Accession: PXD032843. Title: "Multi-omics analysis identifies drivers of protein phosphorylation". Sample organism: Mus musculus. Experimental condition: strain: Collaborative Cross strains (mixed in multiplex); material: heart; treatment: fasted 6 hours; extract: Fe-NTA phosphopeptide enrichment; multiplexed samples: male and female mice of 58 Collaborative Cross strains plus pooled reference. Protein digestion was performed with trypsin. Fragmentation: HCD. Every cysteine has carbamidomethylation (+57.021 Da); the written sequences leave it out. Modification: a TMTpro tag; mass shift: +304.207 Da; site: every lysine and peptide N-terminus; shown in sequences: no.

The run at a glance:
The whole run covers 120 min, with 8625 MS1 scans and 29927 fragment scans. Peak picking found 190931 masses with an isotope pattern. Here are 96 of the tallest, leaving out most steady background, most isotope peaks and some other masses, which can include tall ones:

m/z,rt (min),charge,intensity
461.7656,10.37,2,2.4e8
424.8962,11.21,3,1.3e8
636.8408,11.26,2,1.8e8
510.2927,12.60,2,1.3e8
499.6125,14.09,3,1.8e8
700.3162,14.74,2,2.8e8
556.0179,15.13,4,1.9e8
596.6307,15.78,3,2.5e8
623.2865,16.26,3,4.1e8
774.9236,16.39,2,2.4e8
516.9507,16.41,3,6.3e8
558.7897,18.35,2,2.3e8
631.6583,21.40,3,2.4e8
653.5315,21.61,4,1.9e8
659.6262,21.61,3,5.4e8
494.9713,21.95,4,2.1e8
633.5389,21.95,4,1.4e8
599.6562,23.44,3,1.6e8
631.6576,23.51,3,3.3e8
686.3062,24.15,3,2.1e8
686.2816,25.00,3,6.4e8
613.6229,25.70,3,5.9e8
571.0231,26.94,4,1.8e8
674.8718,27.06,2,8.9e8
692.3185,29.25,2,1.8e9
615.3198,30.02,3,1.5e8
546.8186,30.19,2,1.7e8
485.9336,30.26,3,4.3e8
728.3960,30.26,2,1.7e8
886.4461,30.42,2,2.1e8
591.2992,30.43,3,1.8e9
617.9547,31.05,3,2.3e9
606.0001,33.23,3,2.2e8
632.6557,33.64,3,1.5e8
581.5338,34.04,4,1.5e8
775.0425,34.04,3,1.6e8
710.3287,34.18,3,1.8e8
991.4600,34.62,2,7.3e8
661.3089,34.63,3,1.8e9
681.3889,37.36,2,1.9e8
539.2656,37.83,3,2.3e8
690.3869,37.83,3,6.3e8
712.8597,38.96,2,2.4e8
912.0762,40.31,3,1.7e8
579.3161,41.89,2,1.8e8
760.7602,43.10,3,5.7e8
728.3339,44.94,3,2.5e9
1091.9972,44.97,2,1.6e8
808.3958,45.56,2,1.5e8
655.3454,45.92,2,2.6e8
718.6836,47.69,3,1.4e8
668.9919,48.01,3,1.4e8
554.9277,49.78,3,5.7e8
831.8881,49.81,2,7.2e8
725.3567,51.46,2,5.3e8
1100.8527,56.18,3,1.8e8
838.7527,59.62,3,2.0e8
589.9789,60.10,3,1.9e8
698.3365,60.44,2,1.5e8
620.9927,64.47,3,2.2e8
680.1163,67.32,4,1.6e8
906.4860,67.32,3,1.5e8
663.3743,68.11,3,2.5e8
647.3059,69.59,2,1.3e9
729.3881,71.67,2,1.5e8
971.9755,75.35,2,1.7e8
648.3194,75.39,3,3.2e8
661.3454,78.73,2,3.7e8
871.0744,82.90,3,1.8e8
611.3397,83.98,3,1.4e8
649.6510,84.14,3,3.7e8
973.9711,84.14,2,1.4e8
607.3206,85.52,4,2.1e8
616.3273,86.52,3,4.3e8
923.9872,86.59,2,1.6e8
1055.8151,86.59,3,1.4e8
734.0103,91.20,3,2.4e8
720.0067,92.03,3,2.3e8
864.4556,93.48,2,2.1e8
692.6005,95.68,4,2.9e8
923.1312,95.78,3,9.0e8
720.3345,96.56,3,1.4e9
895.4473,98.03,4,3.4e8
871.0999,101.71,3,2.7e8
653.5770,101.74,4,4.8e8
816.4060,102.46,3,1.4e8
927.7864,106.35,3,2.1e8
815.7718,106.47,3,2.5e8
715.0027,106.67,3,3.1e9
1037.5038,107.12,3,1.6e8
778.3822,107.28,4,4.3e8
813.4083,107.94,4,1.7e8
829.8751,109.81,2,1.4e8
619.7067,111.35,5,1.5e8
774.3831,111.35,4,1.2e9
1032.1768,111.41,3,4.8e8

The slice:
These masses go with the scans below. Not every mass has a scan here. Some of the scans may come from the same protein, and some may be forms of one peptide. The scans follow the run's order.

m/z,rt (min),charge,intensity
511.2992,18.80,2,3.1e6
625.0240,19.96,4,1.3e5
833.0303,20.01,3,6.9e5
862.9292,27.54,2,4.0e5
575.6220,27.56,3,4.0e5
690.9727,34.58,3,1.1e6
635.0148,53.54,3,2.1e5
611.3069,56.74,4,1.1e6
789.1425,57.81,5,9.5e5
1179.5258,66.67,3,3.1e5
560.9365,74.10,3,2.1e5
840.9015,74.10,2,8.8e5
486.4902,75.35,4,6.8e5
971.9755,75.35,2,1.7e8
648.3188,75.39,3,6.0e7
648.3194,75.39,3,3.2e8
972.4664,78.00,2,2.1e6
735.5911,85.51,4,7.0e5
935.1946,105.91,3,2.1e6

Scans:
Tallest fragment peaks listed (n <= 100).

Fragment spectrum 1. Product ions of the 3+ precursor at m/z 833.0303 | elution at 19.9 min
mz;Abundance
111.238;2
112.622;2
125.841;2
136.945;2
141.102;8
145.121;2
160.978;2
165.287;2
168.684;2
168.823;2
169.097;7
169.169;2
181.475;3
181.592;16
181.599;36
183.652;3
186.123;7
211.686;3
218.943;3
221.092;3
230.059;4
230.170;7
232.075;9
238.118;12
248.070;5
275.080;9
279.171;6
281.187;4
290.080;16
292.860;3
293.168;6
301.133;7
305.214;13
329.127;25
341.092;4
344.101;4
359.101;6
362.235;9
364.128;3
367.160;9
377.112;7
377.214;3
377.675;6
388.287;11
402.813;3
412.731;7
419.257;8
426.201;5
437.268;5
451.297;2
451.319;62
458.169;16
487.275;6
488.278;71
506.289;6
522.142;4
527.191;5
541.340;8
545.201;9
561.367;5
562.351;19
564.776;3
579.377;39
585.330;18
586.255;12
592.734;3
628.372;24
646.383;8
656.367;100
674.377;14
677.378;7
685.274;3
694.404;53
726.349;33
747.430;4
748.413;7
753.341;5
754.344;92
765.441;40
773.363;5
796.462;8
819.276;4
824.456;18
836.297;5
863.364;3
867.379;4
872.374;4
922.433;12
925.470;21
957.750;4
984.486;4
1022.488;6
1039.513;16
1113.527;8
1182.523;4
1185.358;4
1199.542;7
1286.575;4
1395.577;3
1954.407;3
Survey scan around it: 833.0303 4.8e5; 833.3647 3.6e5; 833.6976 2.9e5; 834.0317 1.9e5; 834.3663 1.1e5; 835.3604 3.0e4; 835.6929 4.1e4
Fragment ions:
mz,ion
451.319,y1 +K
579.377,y2 +Q
694.404,y3 +D
765.441,y4 +A
925.470,y5 +C
1039.513,y6 +N
1199.542,y7 +C
1286.575,y8 +S
872.374,y12(2+)
362.235,b1 +G
419.257,b2 +G
586.255,b3 +S(ph)
754.344,b5 +PA
922.433,b7 +PA
561.367,y2-H2O
562.351,y2-NH3
677.378,y3-NH3
747.430,y4-H2O
748.413,y4-NH3
1022.488,y6-NH3
1182.523,y7-NH3
863.364,y12-H2O(2+)
488.278,b3-H3PO4
585.330,b4-H3PO4
656.367,b5-H3PO4
824.456,b7-H3PO4
984.486,b8-H3PO4
1113.527,b9-H3PO4
726.349,a5
141.102,int PA-CO
169.097,int PA
230.059,int SC-H2O
232.075,int AC
248.070,int SC
275.080,int CN
290.080,int CE
329.127,int PAC
359.101,int CES-H2O
377.112,int CES
458.169,int PACE
522.142,int SCNC
545.201,int PACES
305.214,intact tag
ID: GGS(ph)PAPACESCNCADQK (0.99)

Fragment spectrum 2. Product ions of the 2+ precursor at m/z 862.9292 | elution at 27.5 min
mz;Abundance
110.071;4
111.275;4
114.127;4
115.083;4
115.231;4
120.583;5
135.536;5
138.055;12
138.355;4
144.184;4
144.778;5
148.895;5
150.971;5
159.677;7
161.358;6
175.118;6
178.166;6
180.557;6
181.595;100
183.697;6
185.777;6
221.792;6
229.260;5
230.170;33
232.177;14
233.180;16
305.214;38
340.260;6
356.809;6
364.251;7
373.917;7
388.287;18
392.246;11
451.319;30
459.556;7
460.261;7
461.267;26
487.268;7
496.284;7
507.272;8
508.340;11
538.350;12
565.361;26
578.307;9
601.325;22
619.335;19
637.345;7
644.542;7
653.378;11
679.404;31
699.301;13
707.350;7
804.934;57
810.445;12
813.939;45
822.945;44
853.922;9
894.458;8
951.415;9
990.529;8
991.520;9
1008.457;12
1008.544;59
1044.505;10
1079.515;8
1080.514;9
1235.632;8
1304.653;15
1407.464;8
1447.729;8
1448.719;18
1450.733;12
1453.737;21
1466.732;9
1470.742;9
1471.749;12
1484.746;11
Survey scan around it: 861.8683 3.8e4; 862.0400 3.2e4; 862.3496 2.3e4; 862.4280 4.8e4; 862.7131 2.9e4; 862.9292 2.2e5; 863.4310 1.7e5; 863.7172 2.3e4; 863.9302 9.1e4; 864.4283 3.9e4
Fragment ions:
mz,ion
451.319,y1 +K
508.340,y2 +G
565.361,y3 +G
679.404,y4 +N
810.445,y5 +M
1008.544,y7 +PT
392.246,b1 +S
894.458,y6-NH3
990.529,y7-H2O
991.520,y7-NH3
1235.632,y10-H3PO4
461.267,b2-H3PO4
619.335,b4-H3PO4
699.301,b4-H2O
364.251,a1
813.939,precursor-H3PO4(2+)
853.922,precursor-H2O(2+)
305.214,intact tag
ID: SS(ph)GTPTMNGGK (0.90); alternatively SSGT(ph)PTMNGGK (0.10)
The site of the modification is ambiguous.

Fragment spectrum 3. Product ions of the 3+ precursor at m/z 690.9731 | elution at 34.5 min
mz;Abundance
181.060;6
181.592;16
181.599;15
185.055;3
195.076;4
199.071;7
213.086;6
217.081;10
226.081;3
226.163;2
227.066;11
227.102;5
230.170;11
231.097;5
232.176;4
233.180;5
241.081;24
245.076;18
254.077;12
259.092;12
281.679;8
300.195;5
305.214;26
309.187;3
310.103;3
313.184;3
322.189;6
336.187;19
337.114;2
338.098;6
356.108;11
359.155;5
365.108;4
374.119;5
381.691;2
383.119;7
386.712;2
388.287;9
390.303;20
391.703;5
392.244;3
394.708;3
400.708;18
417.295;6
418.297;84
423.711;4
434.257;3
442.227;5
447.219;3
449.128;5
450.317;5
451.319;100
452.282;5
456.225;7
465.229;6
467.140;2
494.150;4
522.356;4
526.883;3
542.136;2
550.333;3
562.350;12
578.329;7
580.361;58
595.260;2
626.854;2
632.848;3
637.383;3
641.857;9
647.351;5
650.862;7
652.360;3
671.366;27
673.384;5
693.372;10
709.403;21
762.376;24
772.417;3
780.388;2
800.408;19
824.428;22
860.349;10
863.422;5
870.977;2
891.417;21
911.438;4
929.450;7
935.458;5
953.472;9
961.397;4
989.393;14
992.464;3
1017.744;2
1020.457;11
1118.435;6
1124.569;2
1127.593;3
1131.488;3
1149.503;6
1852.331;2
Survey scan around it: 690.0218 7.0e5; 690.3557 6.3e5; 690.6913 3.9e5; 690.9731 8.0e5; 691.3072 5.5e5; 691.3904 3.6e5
Fragment ions:
mz,ion
451.319,y1 +K
226.163,y1(2+)
580.361,y2 +E
709.403,y3 +E
824.428,y4 +D
953.472,y5 +E
418.297,b1 +I
578.329,b2 +C
860.349,b4 +S(ph)D
989.393,b5 +E
1118.435,b6 +E
562.350,y2-H2O
281.679,y2-H2O(2+)
935.458,y5-H2O
647.351,b3-H3PO4
762.376,b4-H3PO4
891.417,b5-H3PO4
1020.457,b6-H3PO4
1149.503,b7-H3PO4
390.303,a1
550.333,a2
961.397,a5
217.081,int DE-CO
227.066,int DE-H2O
231.097,int EE-CO
241.081,int EE-H2O
245.076,int DE
259.092,int EE
356.108,int DEE-H2O
374.119,int DEE
305.214,intact tag
ID: ICS(ph)DEEEDEEK (0.99)

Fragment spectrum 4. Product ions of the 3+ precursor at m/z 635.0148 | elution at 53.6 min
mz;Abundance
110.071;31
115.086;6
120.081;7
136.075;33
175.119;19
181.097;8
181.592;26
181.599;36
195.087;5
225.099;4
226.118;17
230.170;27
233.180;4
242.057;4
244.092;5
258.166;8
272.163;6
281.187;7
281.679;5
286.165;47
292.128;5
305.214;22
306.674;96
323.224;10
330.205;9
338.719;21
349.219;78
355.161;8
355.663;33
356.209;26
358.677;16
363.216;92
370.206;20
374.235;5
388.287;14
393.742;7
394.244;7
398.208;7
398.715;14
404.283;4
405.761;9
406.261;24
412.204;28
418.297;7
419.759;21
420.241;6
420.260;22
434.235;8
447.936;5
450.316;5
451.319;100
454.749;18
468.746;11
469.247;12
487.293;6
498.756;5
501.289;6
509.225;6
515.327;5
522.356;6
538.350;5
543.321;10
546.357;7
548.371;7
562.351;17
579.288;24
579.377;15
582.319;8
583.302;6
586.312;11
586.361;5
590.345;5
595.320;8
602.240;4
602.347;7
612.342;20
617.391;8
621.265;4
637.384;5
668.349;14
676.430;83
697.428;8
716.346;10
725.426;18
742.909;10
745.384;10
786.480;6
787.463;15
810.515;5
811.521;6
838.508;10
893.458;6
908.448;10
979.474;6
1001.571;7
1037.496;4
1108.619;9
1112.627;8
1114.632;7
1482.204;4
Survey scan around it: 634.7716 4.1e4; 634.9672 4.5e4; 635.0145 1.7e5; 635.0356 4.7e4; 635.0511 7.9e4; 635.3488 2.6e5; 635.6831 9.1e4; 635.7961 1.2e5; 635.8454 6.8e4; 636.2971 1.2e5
Fragment ions:
mz,ion
451.319,y1 +K
579.377,y2 +Q
676.430,y3 +P
338.719,y3(2+)
406.261,b1 +T
543.321,b2 +H
272.163,b2(2+)
355.663,b3(2+) +S(ph)
412.204,b4(2+) +L
468.746,b5(2+) +L
562.351,y2-NH3
281.679,y2-NH3(2+)
330.205,y3-NH3(2+)
786.480,y4-H2O
787.463,y4-NH3
612.342,b3-H3PO4
306.674,b3-H3PO4(2+)
725.426,b4-H3PO4
363.216,b4-H3PO4(2+)
838.508,b5-H3PO4
419.759,b5-H3PO4(2+)
1001.571,b6-H3PO4
501.289,b6-H3PO4(2+)
515.327,a2
226.118,int QP
292.128,int YQ
110.071,imm. H
136.075,imm. Y
305.214,intact tag
420.260,b5-H3PO4(2+) iso1
469.247,b5(2+) iso1
ID: THS(ph)LLYQPQK (0.99)

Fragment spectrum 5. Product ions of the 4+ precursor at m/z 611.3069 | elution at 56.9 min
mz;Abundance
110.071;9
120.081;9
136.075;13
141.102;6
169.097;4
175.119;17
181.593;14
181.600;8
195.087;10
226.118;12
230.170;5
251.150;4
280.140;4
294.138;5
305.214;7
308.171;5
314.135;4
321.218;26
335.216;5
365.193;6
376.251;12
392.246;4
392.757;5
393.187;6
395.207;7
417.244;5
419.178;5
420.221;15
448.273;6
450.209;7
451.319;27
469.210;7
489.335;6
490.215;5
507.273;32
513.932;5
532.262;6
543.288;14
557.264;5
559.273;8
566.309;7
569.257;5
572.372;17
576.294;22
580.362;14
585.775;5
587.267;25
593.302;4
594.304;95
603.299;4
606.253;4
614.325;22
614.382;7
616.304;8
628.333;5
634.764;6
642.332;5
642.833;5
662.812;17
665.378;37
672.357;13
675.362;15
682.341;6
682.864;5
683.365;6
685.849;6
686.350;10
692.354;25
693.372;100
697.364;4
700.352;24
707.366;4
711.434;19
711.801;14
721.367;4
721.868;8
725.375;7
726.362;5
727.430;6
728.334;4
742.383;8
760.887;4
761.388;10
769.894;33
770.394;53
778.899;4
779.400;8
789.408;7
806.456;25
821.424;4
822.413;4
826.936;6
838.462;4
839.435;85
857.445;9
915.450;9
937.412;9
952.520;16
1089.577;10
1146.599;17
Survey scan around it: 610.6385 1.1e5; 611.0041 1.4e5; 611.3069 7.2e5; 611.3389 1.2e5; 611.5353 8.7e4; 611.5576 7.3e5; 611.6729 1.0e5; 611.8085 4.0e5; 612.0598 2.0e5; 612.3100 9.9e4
Fragment ions:
mz,ion
175.119,y1 +R
417.244,y3 +LE
937.412,y8
469.210,y8(2+)
392.246,b1 +S
507.273,b2 +D
594.304,b3 +S
693.372,b4 +V
806.456,b5 +L
628.333,b10(2+)
543.288,y5-H3PO4
614.325,y6-H3PO4
742.383,y7-H3PO4
839.435,y8-H3PO4
420.221,y8-H3PO4(2+)
952.520,y9-H3PO4
1089.577,y10-H3PO4
1146.599,y11-H3PO4
642.332,y12-H3PO4(2+)
685.849,y13-H3PO4(2+)
721.367,y14-H3PO4(2+)
769.894,y15-H3PO4(2+)
576.294,b3-H2O
675.362,b4-H2O
857.445,b14-NH3(2+)
566.309,a3
665.378,a4
141.102,int PA-CO
169.097,int PA
195.087,int HG
226.118,int PQ
251.150,int HL
308.171,int GHL
393.187,int PASH
419.178,int SHGH
450.209,int PASHG
587.267,int PASHGH
110.071,imm. H
305.214,intact tag
642.833,y12-H3PO4(2+) iso1
686.350,y13-H3PO4(2+) iso1
770.394,y15-H3PO4(2+) iso1
ID: SDSVLPASHGHLPQAGS(ph)LER (0.99)

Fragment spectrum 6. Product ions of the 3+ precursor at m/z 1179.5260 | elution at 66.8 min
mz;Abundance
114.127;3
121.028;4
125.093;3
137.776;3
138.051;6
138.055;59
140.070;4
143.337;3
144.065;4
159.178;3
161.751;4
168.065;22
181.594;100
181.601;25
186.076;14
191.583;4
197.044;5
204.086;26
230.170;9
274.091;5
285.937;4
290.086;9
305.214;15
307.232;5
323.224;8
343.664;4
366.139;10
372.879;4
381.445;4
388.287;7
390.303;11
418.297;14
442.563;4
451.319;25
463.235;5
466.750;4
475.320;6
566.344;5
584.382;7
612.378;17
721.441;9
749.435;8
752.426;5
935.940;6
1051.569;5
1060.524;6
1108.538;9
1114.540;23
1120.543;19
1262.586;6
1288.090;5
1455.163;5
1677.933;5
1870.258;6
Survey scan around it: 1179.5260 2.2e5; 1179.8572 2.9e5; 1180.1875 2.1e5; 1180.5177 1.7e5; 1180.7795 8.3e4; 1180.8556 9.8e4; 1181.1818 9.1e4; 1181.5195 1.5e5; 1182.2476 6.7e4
Fragment ions:
mz,ion
451.319,y1 +K
566.344,y2 +D
752.426,y3 +W
418.297,b1 +I
475.320,b2 +G
612.378,b3 +H
749.435,b4 +H
390.303,a1
584.382,a3
721.441,a4
305.214,intact tag
ID: IGHHS(ph)TS(ph)DDSSAYRSVDEVNYWDK (0.05); alternatively IGHHS(ph)TSDDSSAYRS(ph)VDEVNYWDK (0.05); alternatively IGHHSTS(ph)DDSSAYRS(ph)VDEVNYWDK (0.05); alternatively IGHHS(ph)TSDDS(ph)SAYRSVDEVNYWDK (0.05)
The site of the modification is ambiguous.

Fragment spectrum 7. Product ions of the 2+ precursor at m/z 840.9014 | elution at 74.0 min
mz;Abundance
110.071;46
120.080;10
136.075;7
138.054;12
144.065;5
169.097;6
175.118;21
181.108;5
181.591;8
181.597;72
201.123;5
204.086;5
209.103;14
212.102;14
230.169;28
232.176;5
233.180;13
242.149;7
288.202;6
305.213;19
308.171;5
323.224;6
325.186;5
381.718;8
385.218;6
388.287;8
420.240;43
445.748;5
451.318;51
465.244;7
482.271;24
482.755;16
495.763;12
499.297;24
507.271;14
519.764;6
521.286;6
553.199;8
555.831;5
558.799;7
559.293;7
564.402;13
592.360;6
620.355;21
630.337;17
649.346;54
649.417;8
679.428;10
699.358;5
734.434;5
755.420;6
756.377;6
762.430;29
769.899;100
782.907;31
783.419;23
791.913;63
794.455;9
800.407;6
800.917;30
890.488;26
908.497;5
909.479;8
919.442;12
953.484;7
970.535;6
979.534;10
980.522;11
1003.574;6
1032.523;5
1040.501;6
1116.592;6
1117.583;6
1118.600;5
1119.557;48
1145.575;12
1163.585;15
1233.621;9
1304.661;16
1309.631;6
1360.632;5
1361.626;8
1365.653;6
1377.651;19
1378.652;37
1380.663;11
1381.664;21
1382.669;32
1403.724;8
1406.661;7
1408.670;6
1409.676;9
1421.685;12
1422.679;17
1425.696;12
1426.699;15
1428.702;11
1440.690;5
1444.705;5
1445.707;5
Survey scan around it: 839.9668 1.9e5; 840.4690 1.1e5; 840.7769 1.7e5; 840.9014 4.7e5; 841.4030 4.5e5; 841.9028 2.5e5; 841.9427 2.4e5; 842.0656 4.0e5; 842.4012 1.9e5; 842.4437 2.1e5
Fragment ions:
mz,ion
175.118,y1 +R
288.202,y2 +L
499.297,y4 +PN
630.337,y5 +M
420.240,b1 +D
507.271,b2 +S
620.355,b3 +L
783.419,b4 +Y
385.218,y3-NH3
482.271,y4-NH3
699.358,y6-H3PO4
800.407,y7-H3PO4
1163.585,y10-H3PO4
953.484,b6-H3PO4
592.360,a3
755.420,a4
791.913,precursor-H3PO4(2+)
325.186,int PNL
136.075,imm. Y
305.213,intact tag
ID: DSLYTS(ph)MPNLR (0.90); alternatively DSLYT(ph)SMPNLR (0.05)
The site of the modification is ambiguous.

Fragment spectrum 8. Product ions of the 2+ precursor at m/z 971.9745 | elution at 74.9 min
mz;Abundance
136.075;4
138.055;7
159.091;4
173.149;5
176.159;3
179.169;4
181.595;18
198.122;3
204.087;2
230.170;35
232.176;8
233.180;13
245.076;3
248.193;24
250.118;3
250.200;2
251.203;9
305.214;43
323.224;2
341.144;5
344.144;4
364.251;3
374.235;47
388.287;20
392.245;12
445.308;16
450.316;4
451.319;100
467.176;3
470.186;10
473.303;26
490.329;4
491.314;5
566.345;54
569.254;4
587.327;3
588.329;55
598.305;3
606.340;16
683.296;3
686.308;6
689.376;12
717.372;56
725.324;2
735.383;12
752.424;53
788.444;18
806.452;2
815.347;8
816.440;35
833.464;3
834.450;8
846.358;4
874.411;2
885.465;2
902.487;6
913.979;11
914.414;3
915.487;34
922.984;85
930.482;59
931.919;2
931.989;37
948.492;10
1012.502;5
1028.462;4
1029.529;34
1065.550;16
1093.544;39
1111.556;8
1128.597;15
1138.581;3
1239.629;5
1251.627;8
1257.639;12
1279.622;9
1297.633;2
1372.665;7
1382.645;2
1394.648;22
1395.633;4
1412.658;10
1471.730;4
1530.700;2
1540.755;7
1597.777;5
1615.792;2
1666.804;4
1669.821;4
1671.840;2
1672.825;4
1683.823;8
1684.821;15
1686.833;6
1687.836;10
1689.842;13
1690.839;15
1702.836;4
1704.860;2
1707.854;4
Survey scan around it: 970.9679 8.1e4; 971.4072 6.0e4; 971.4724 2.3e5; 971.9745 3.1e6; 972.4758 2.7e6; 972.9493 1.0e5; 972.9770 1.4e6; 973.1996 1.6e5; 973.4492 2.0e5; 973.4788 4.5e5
Fragment ions:
mz,ion
451.319,y1 +K
566.345,y2 +D
752.424,y3 +W
915.487,y4 +Y
1029.529,y5 +N
1128.597,y6 +V
1257.639,y7 +E
1372.665,y8 +D
1471.730,y9 +V
686.308,b3 +S(ph)VD
815.347,b4 +E
914.414,b5 +V
1028.462,b6 +N
1012.502,y5-NH3
1239.629,y7-H2O
473.303,b2-H3PO4
588.329,b3-H3PO4
717.372,b4-H3PO4
816.440,b5-H3PO4
930.482,b6-H3PO4
1093.544,b7-H3PO4
1279.622,b8-H3PO4
1394.648,b9-H3PO4
922.984,precursor-H3PO4(2+)
245.076,int DE
344.144,int VDE
136.075,imm. Y
159.091,imm. W
305.214,intact tag
ID: S(ph)VDEVNYWDK (0.99)

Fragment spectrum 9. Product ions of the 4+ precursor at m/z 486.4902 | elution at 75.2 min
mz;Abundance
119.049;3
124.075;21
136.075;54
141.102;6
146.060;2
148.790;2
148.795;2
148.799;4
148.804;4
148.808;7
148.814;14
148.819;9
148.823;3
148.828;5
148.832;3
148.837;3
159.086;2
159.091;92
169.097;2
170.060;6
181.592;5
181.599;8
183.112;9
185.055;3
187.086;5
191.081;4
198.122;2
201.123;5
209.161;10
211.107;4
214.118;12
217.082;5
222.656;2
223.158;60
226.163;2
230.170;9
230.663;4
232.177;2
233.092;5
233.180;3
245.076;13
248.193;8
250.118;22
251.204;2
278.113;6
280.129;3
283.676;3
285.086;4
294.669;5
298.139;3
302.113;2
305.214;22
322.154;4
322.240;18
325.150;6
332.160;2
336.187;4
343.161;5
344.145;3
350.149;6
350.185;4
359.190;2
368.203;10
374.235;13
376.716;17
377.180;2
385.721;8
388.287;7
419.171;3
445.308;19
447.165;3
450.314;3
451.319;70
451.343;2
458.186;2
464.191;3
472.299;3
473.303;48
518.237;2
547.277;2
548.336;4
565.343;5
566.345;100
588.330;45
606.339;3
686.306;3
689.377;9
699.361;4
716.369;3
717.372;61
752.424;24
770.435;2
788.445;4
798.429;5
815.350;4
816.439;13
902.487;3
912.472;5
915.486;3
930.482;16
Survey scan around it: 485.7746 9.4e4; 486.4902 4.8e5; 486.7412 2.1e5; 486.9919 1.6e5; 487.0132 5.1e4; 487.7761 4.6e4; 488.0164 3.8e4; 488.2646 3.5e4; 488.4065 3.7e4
The same neutral mass as scan 8, in a different charge state and at about the same time. Recurring here: scan 8's b3, b4, y1, y2, y3 and y4.
Fragment ions:
mz,ion
451.319,y1 +K
226.163,y1(2+)
566.345,y2 +D
283.676,y2(2+)
752.424,y3 +W
376.716,y3(2+)
915.486,y4 +Y
686.306,b3 +S(ph)VD
815.350,b4 +E
548.336,y2-H2O
368.203,y3-NH3(2+)
473.303,b2-H3PO4
588.330,b3-H3PO4
717.372,b4-H3PO4
816.439,b5-H3PO4
930.482,b6-H3PO4
214.118,int VN
217.082,int DE-CO
245.076,int DE
250.118,int NY-CO
278.113,int NY
302.113,int WD
322.154,int YW-CO
325.150,int EVN-H2O
343.161,int EVN
344.145,int VDE
350.149,int YW
377.180,int VNY
458.186,int DEVN
464.191,int NYW
136.075,imm. Y
159.091,imm. W
305.214,intact tag
ID: S(ph)VDEVNYWDK (0.99)

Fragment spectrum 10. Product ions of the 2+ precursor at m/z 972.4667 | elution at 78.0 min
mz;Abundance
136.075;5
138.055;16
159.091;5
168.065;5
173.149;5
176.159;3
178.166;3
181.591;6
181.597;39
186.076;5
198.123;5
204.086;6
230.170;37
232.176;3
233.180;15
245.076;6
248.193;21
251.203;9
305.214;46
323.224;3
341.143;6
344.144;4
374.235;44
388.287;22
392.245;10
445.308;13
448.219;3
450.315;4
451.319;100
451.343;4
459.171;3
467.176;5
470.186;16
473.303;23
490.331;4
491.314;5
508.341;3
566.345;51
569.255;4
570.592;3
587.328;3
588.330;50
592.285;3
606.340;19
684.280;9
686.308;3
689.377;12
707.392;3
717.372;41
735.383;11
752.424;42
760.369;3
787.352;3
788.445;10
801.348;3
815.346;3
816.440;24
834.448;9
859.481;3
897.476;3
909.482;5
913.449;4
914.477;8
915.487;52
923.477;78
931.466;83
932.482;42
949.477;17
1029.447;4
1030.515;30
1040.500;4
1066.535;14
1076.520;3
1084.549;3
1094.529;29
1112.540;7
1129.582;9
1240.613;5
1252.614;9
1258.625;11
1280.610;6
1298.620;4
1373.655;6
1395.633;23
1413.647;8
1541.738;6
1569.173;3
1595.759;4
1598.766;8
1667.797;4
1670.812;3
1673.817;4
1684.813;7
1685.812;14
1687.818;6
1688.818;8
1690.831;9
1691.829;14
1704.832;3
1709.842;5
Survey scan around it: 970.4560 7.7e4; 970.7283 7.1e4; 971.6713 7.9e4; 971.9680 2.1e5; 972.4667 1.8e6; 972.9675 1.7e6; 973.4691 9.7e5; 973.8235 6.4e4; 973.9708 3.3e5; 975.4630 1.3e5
Compared with scan 8, this peptide measures about 0.98 Da heavier. The peaks in common include that scan's y1, y2 and y3.
Fragment ions:
mz,ion
451.319,y1 +K
566.345,y2 +D
752.424,y3 +W
392.245,b1 +S
491.314,b2 +V
606.340,b3 +D
735.383,b4 +E
834.448,b5 +V
949.477,b6 +N(deam)
473.303,b2-H2O
588.330,b3-H2O
717.372,b4-H2O
816.440,b5-H2O
931.466,b6-H2O
707.392,a4
923.477,precursor-H3PO4(2+)
245.076,int DE
344.144,int VDE
459.171,int DEVN(deam)
136.075,imm. Y
159.091,imm. W
305.214,intact tag
ID: SVDEVN(deam)Y(ph)WDK (0.60); alternatively S(ph)VDEVNYWDK as its M+1 isotope (0.30)

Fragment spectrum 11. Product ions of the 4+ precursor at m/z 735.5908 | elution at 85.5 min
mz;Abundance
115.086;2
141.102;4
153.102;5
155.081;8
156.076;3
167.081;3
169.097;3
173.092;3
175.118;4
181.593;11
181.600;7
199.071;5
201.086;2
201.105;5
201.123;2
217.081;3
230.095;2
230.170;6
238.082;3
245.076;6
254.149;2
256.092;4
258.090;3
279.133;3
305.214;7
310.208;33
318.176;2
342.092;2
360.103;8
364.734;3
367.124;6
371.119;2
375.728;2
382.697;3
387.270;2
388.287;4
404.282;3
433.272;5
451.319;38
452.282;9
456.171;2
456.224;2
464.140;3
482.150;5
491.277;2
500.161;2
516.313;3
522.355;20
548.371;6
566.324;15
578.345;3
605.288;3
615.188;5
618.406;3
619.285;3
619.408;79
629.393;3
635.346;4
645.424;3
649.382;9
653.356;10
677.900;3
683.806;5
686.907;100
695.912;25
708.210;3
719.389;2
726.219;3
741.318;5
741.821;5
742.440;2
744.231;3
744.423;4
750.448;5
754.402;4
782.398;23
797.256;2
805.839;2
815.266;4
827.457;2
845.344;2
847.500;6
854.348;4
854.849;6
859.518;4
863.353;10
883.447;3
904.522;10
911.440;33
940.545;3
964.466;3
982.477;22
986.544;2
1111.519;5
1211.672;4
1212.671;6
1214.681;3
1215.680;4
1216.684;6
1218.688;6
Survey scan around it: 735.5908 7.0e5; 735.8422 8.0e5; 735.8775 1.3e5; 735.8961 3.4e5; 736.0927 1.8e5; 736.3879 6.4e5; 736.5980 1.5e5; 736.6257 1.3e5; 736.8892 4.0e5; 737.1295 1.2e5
Fragment ions:
mz,ion
451.319,y1 +K
522.355,y2 +A
619.408,y3 +P
310.208,y3(2+)
750.448,y4 +M
375.728,y4(2+)
847.500,y5 +P
904.522,y6 +G
452.282,b1 +F
566.324,b2 +N
653.356,b3 +S
782.398,b4 +E
911.440,b5 +E
982.477,b6 +A
1111.519,b7 +E
1214.681,y9-NH3
635.346,b3-H2O
964.466,b6-H2O
754.402,a4
883.447,a5
141.102,int PA-CO
155.081,int GP
169.097,int PA
173.092,int EA-CO
199.071,int SE-H2O
201.086,int EA
217.081,int SE
245.076,int ED
254.149,int VGP
342.092,int DED-H2O
360.103,int DED
305.214,intact tag
1215.680,y9-NH3 iso1
1216.684,y9-NH3 iso2
ID: FNSEEAES(ph)GEDEDIVGPMPAK (0.99)

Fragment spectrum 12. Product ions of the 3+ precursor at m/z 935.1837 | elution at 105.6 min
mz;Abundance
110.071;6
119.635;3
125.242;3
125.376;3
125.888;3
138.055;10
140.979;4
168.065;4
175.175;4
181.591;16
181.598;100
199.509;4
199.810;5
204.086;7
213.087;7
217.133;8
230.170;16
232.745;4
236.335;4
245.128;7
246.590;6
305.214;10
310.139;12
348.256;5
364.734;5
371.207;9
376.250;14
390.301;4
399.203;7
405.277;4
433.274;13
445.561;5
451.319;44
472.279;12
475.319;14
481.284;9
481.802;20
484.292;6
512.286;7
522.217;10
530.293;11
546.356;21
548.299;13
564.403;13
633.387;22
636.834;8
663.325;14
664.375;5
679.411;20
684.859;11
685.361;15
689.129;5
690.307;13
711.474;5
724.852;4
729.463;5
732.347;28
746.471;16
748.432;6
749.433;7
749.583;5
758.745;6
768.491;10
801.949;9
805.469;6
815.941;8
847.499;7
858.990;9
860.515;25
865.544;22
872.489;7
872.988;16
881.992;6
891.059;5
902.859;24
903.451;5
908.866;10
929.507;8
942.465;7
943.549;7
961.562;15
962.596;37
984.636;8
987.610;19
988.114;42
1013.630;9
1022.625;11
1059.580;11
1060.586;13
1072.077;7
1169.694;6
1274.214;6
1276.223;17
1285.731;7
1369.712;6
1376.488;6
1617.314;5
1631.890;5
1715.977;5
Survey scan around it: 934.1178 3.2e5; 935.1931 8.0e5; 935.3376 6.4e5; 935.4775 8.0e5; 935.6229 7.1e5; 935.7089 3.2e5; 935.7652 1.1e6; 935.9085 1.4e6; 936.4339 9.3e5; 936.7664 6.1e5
Fragment ions:
mz,ion
451.319,y1 +K
564.403,y2 +I
711.474,y3 +F
768.491,y4 +G
865.544,y5 +P
962.596,y6 +P
481.802,y6(2+)
987.610,y16(2+)
433.274,b1 +Q
548.299,b2 +D
663.325,b3 +D
530.293,b2-H2O
732.347,b4-H3PO4
815.941,b13-H3PO4(2+)
872.489,b14-H3PO4(2+)
405.277,a1
929.507,precursor-NH3(3+)
399.203,int PPGF
512.286,int PPGFI
305.214,intact tag
988.114,y16(2+) iso1
ID: QDDS(ph)PPRPIIGPALPPGFIK (0.99)

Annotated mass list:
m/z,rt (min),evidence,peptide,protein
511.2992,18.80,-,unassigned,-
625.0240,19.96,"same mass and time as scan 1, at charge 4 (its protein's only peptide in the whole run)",GGS(ph)PAPACESCNCADQK,Dph1 (rests on one peptide)
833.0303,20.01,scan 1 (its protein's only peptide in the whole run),GGS(ph)PAPACESCNCADQK,Dph1 (rests on one peptide)
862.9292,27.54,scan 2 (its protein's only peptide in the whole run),SS(ph)GTPTMNGGK (site uncertain),Fgf12 (rests on one peptide)
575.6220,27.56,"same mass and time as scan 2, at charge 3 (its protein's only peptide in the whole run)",SS(ph)GTPTMNGGK (site uncertain),Fgf12 (rests on one peptide)
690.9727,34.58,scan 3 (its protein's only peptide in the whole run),ICS(ph)DEEEDEEK,Ubn1 (rests on one peptide)
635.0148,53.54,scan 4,THS(ph)LLYQPQK,Adgrl2
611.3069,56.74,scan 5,SDSVLPASHGHLPQAGS(ph)LER,Mink1 (or a close relative)
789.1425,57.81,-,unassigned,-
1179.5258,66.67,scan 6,IGHHS(ph)TS(ph)DDSSAYRSVDEVNYWDK (only a guess),"Bckdha, if the peptide is right"
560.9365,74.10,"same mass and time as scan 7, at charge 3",DSLYTS(ph)MPNLR (site uncertain),Adgrl2
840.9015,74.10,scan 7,DSLYTS(ph)MPNLR (site uncertain),Adgrl2
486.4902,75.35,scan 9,S(ph)VDEVNYWDK,Bckdha
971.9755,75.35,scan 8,S(ph)VDEVNYWDK,Bckdha
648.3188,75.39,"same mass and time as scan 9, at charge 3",S(ph)VDEVNYWDK,Bckdha
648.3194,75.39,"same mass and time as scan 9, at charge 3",S(ph)VDEVNYWDK,Bckdha
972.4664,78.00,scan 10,SVDEVN(deam)Y(ph)WDK (modification uncertain),Bckdha
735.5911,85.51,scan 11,FNSEEAES(ph)GEDEDIVGPMPAK,Gpalpp1
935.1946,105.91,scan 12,QDDS(ph)PPRPIIGPALPPGFIK,Gpalpp1

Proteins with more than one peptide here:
- Scans 4 and 7: 2 peptides of Adhesion G protein-coupled receptor L2 (Adgrl2, Q8JZZ7). These scans cover residues 1360-1369 and 1397-1407 of its 1487 residues.
- Scans 11 and 12: 2 peptides of GPALPP motifs-containing protein 1 (Gpalpp1, Q69ZC8). These scans cover residues 101-120 and 139-159 of its 346 residues.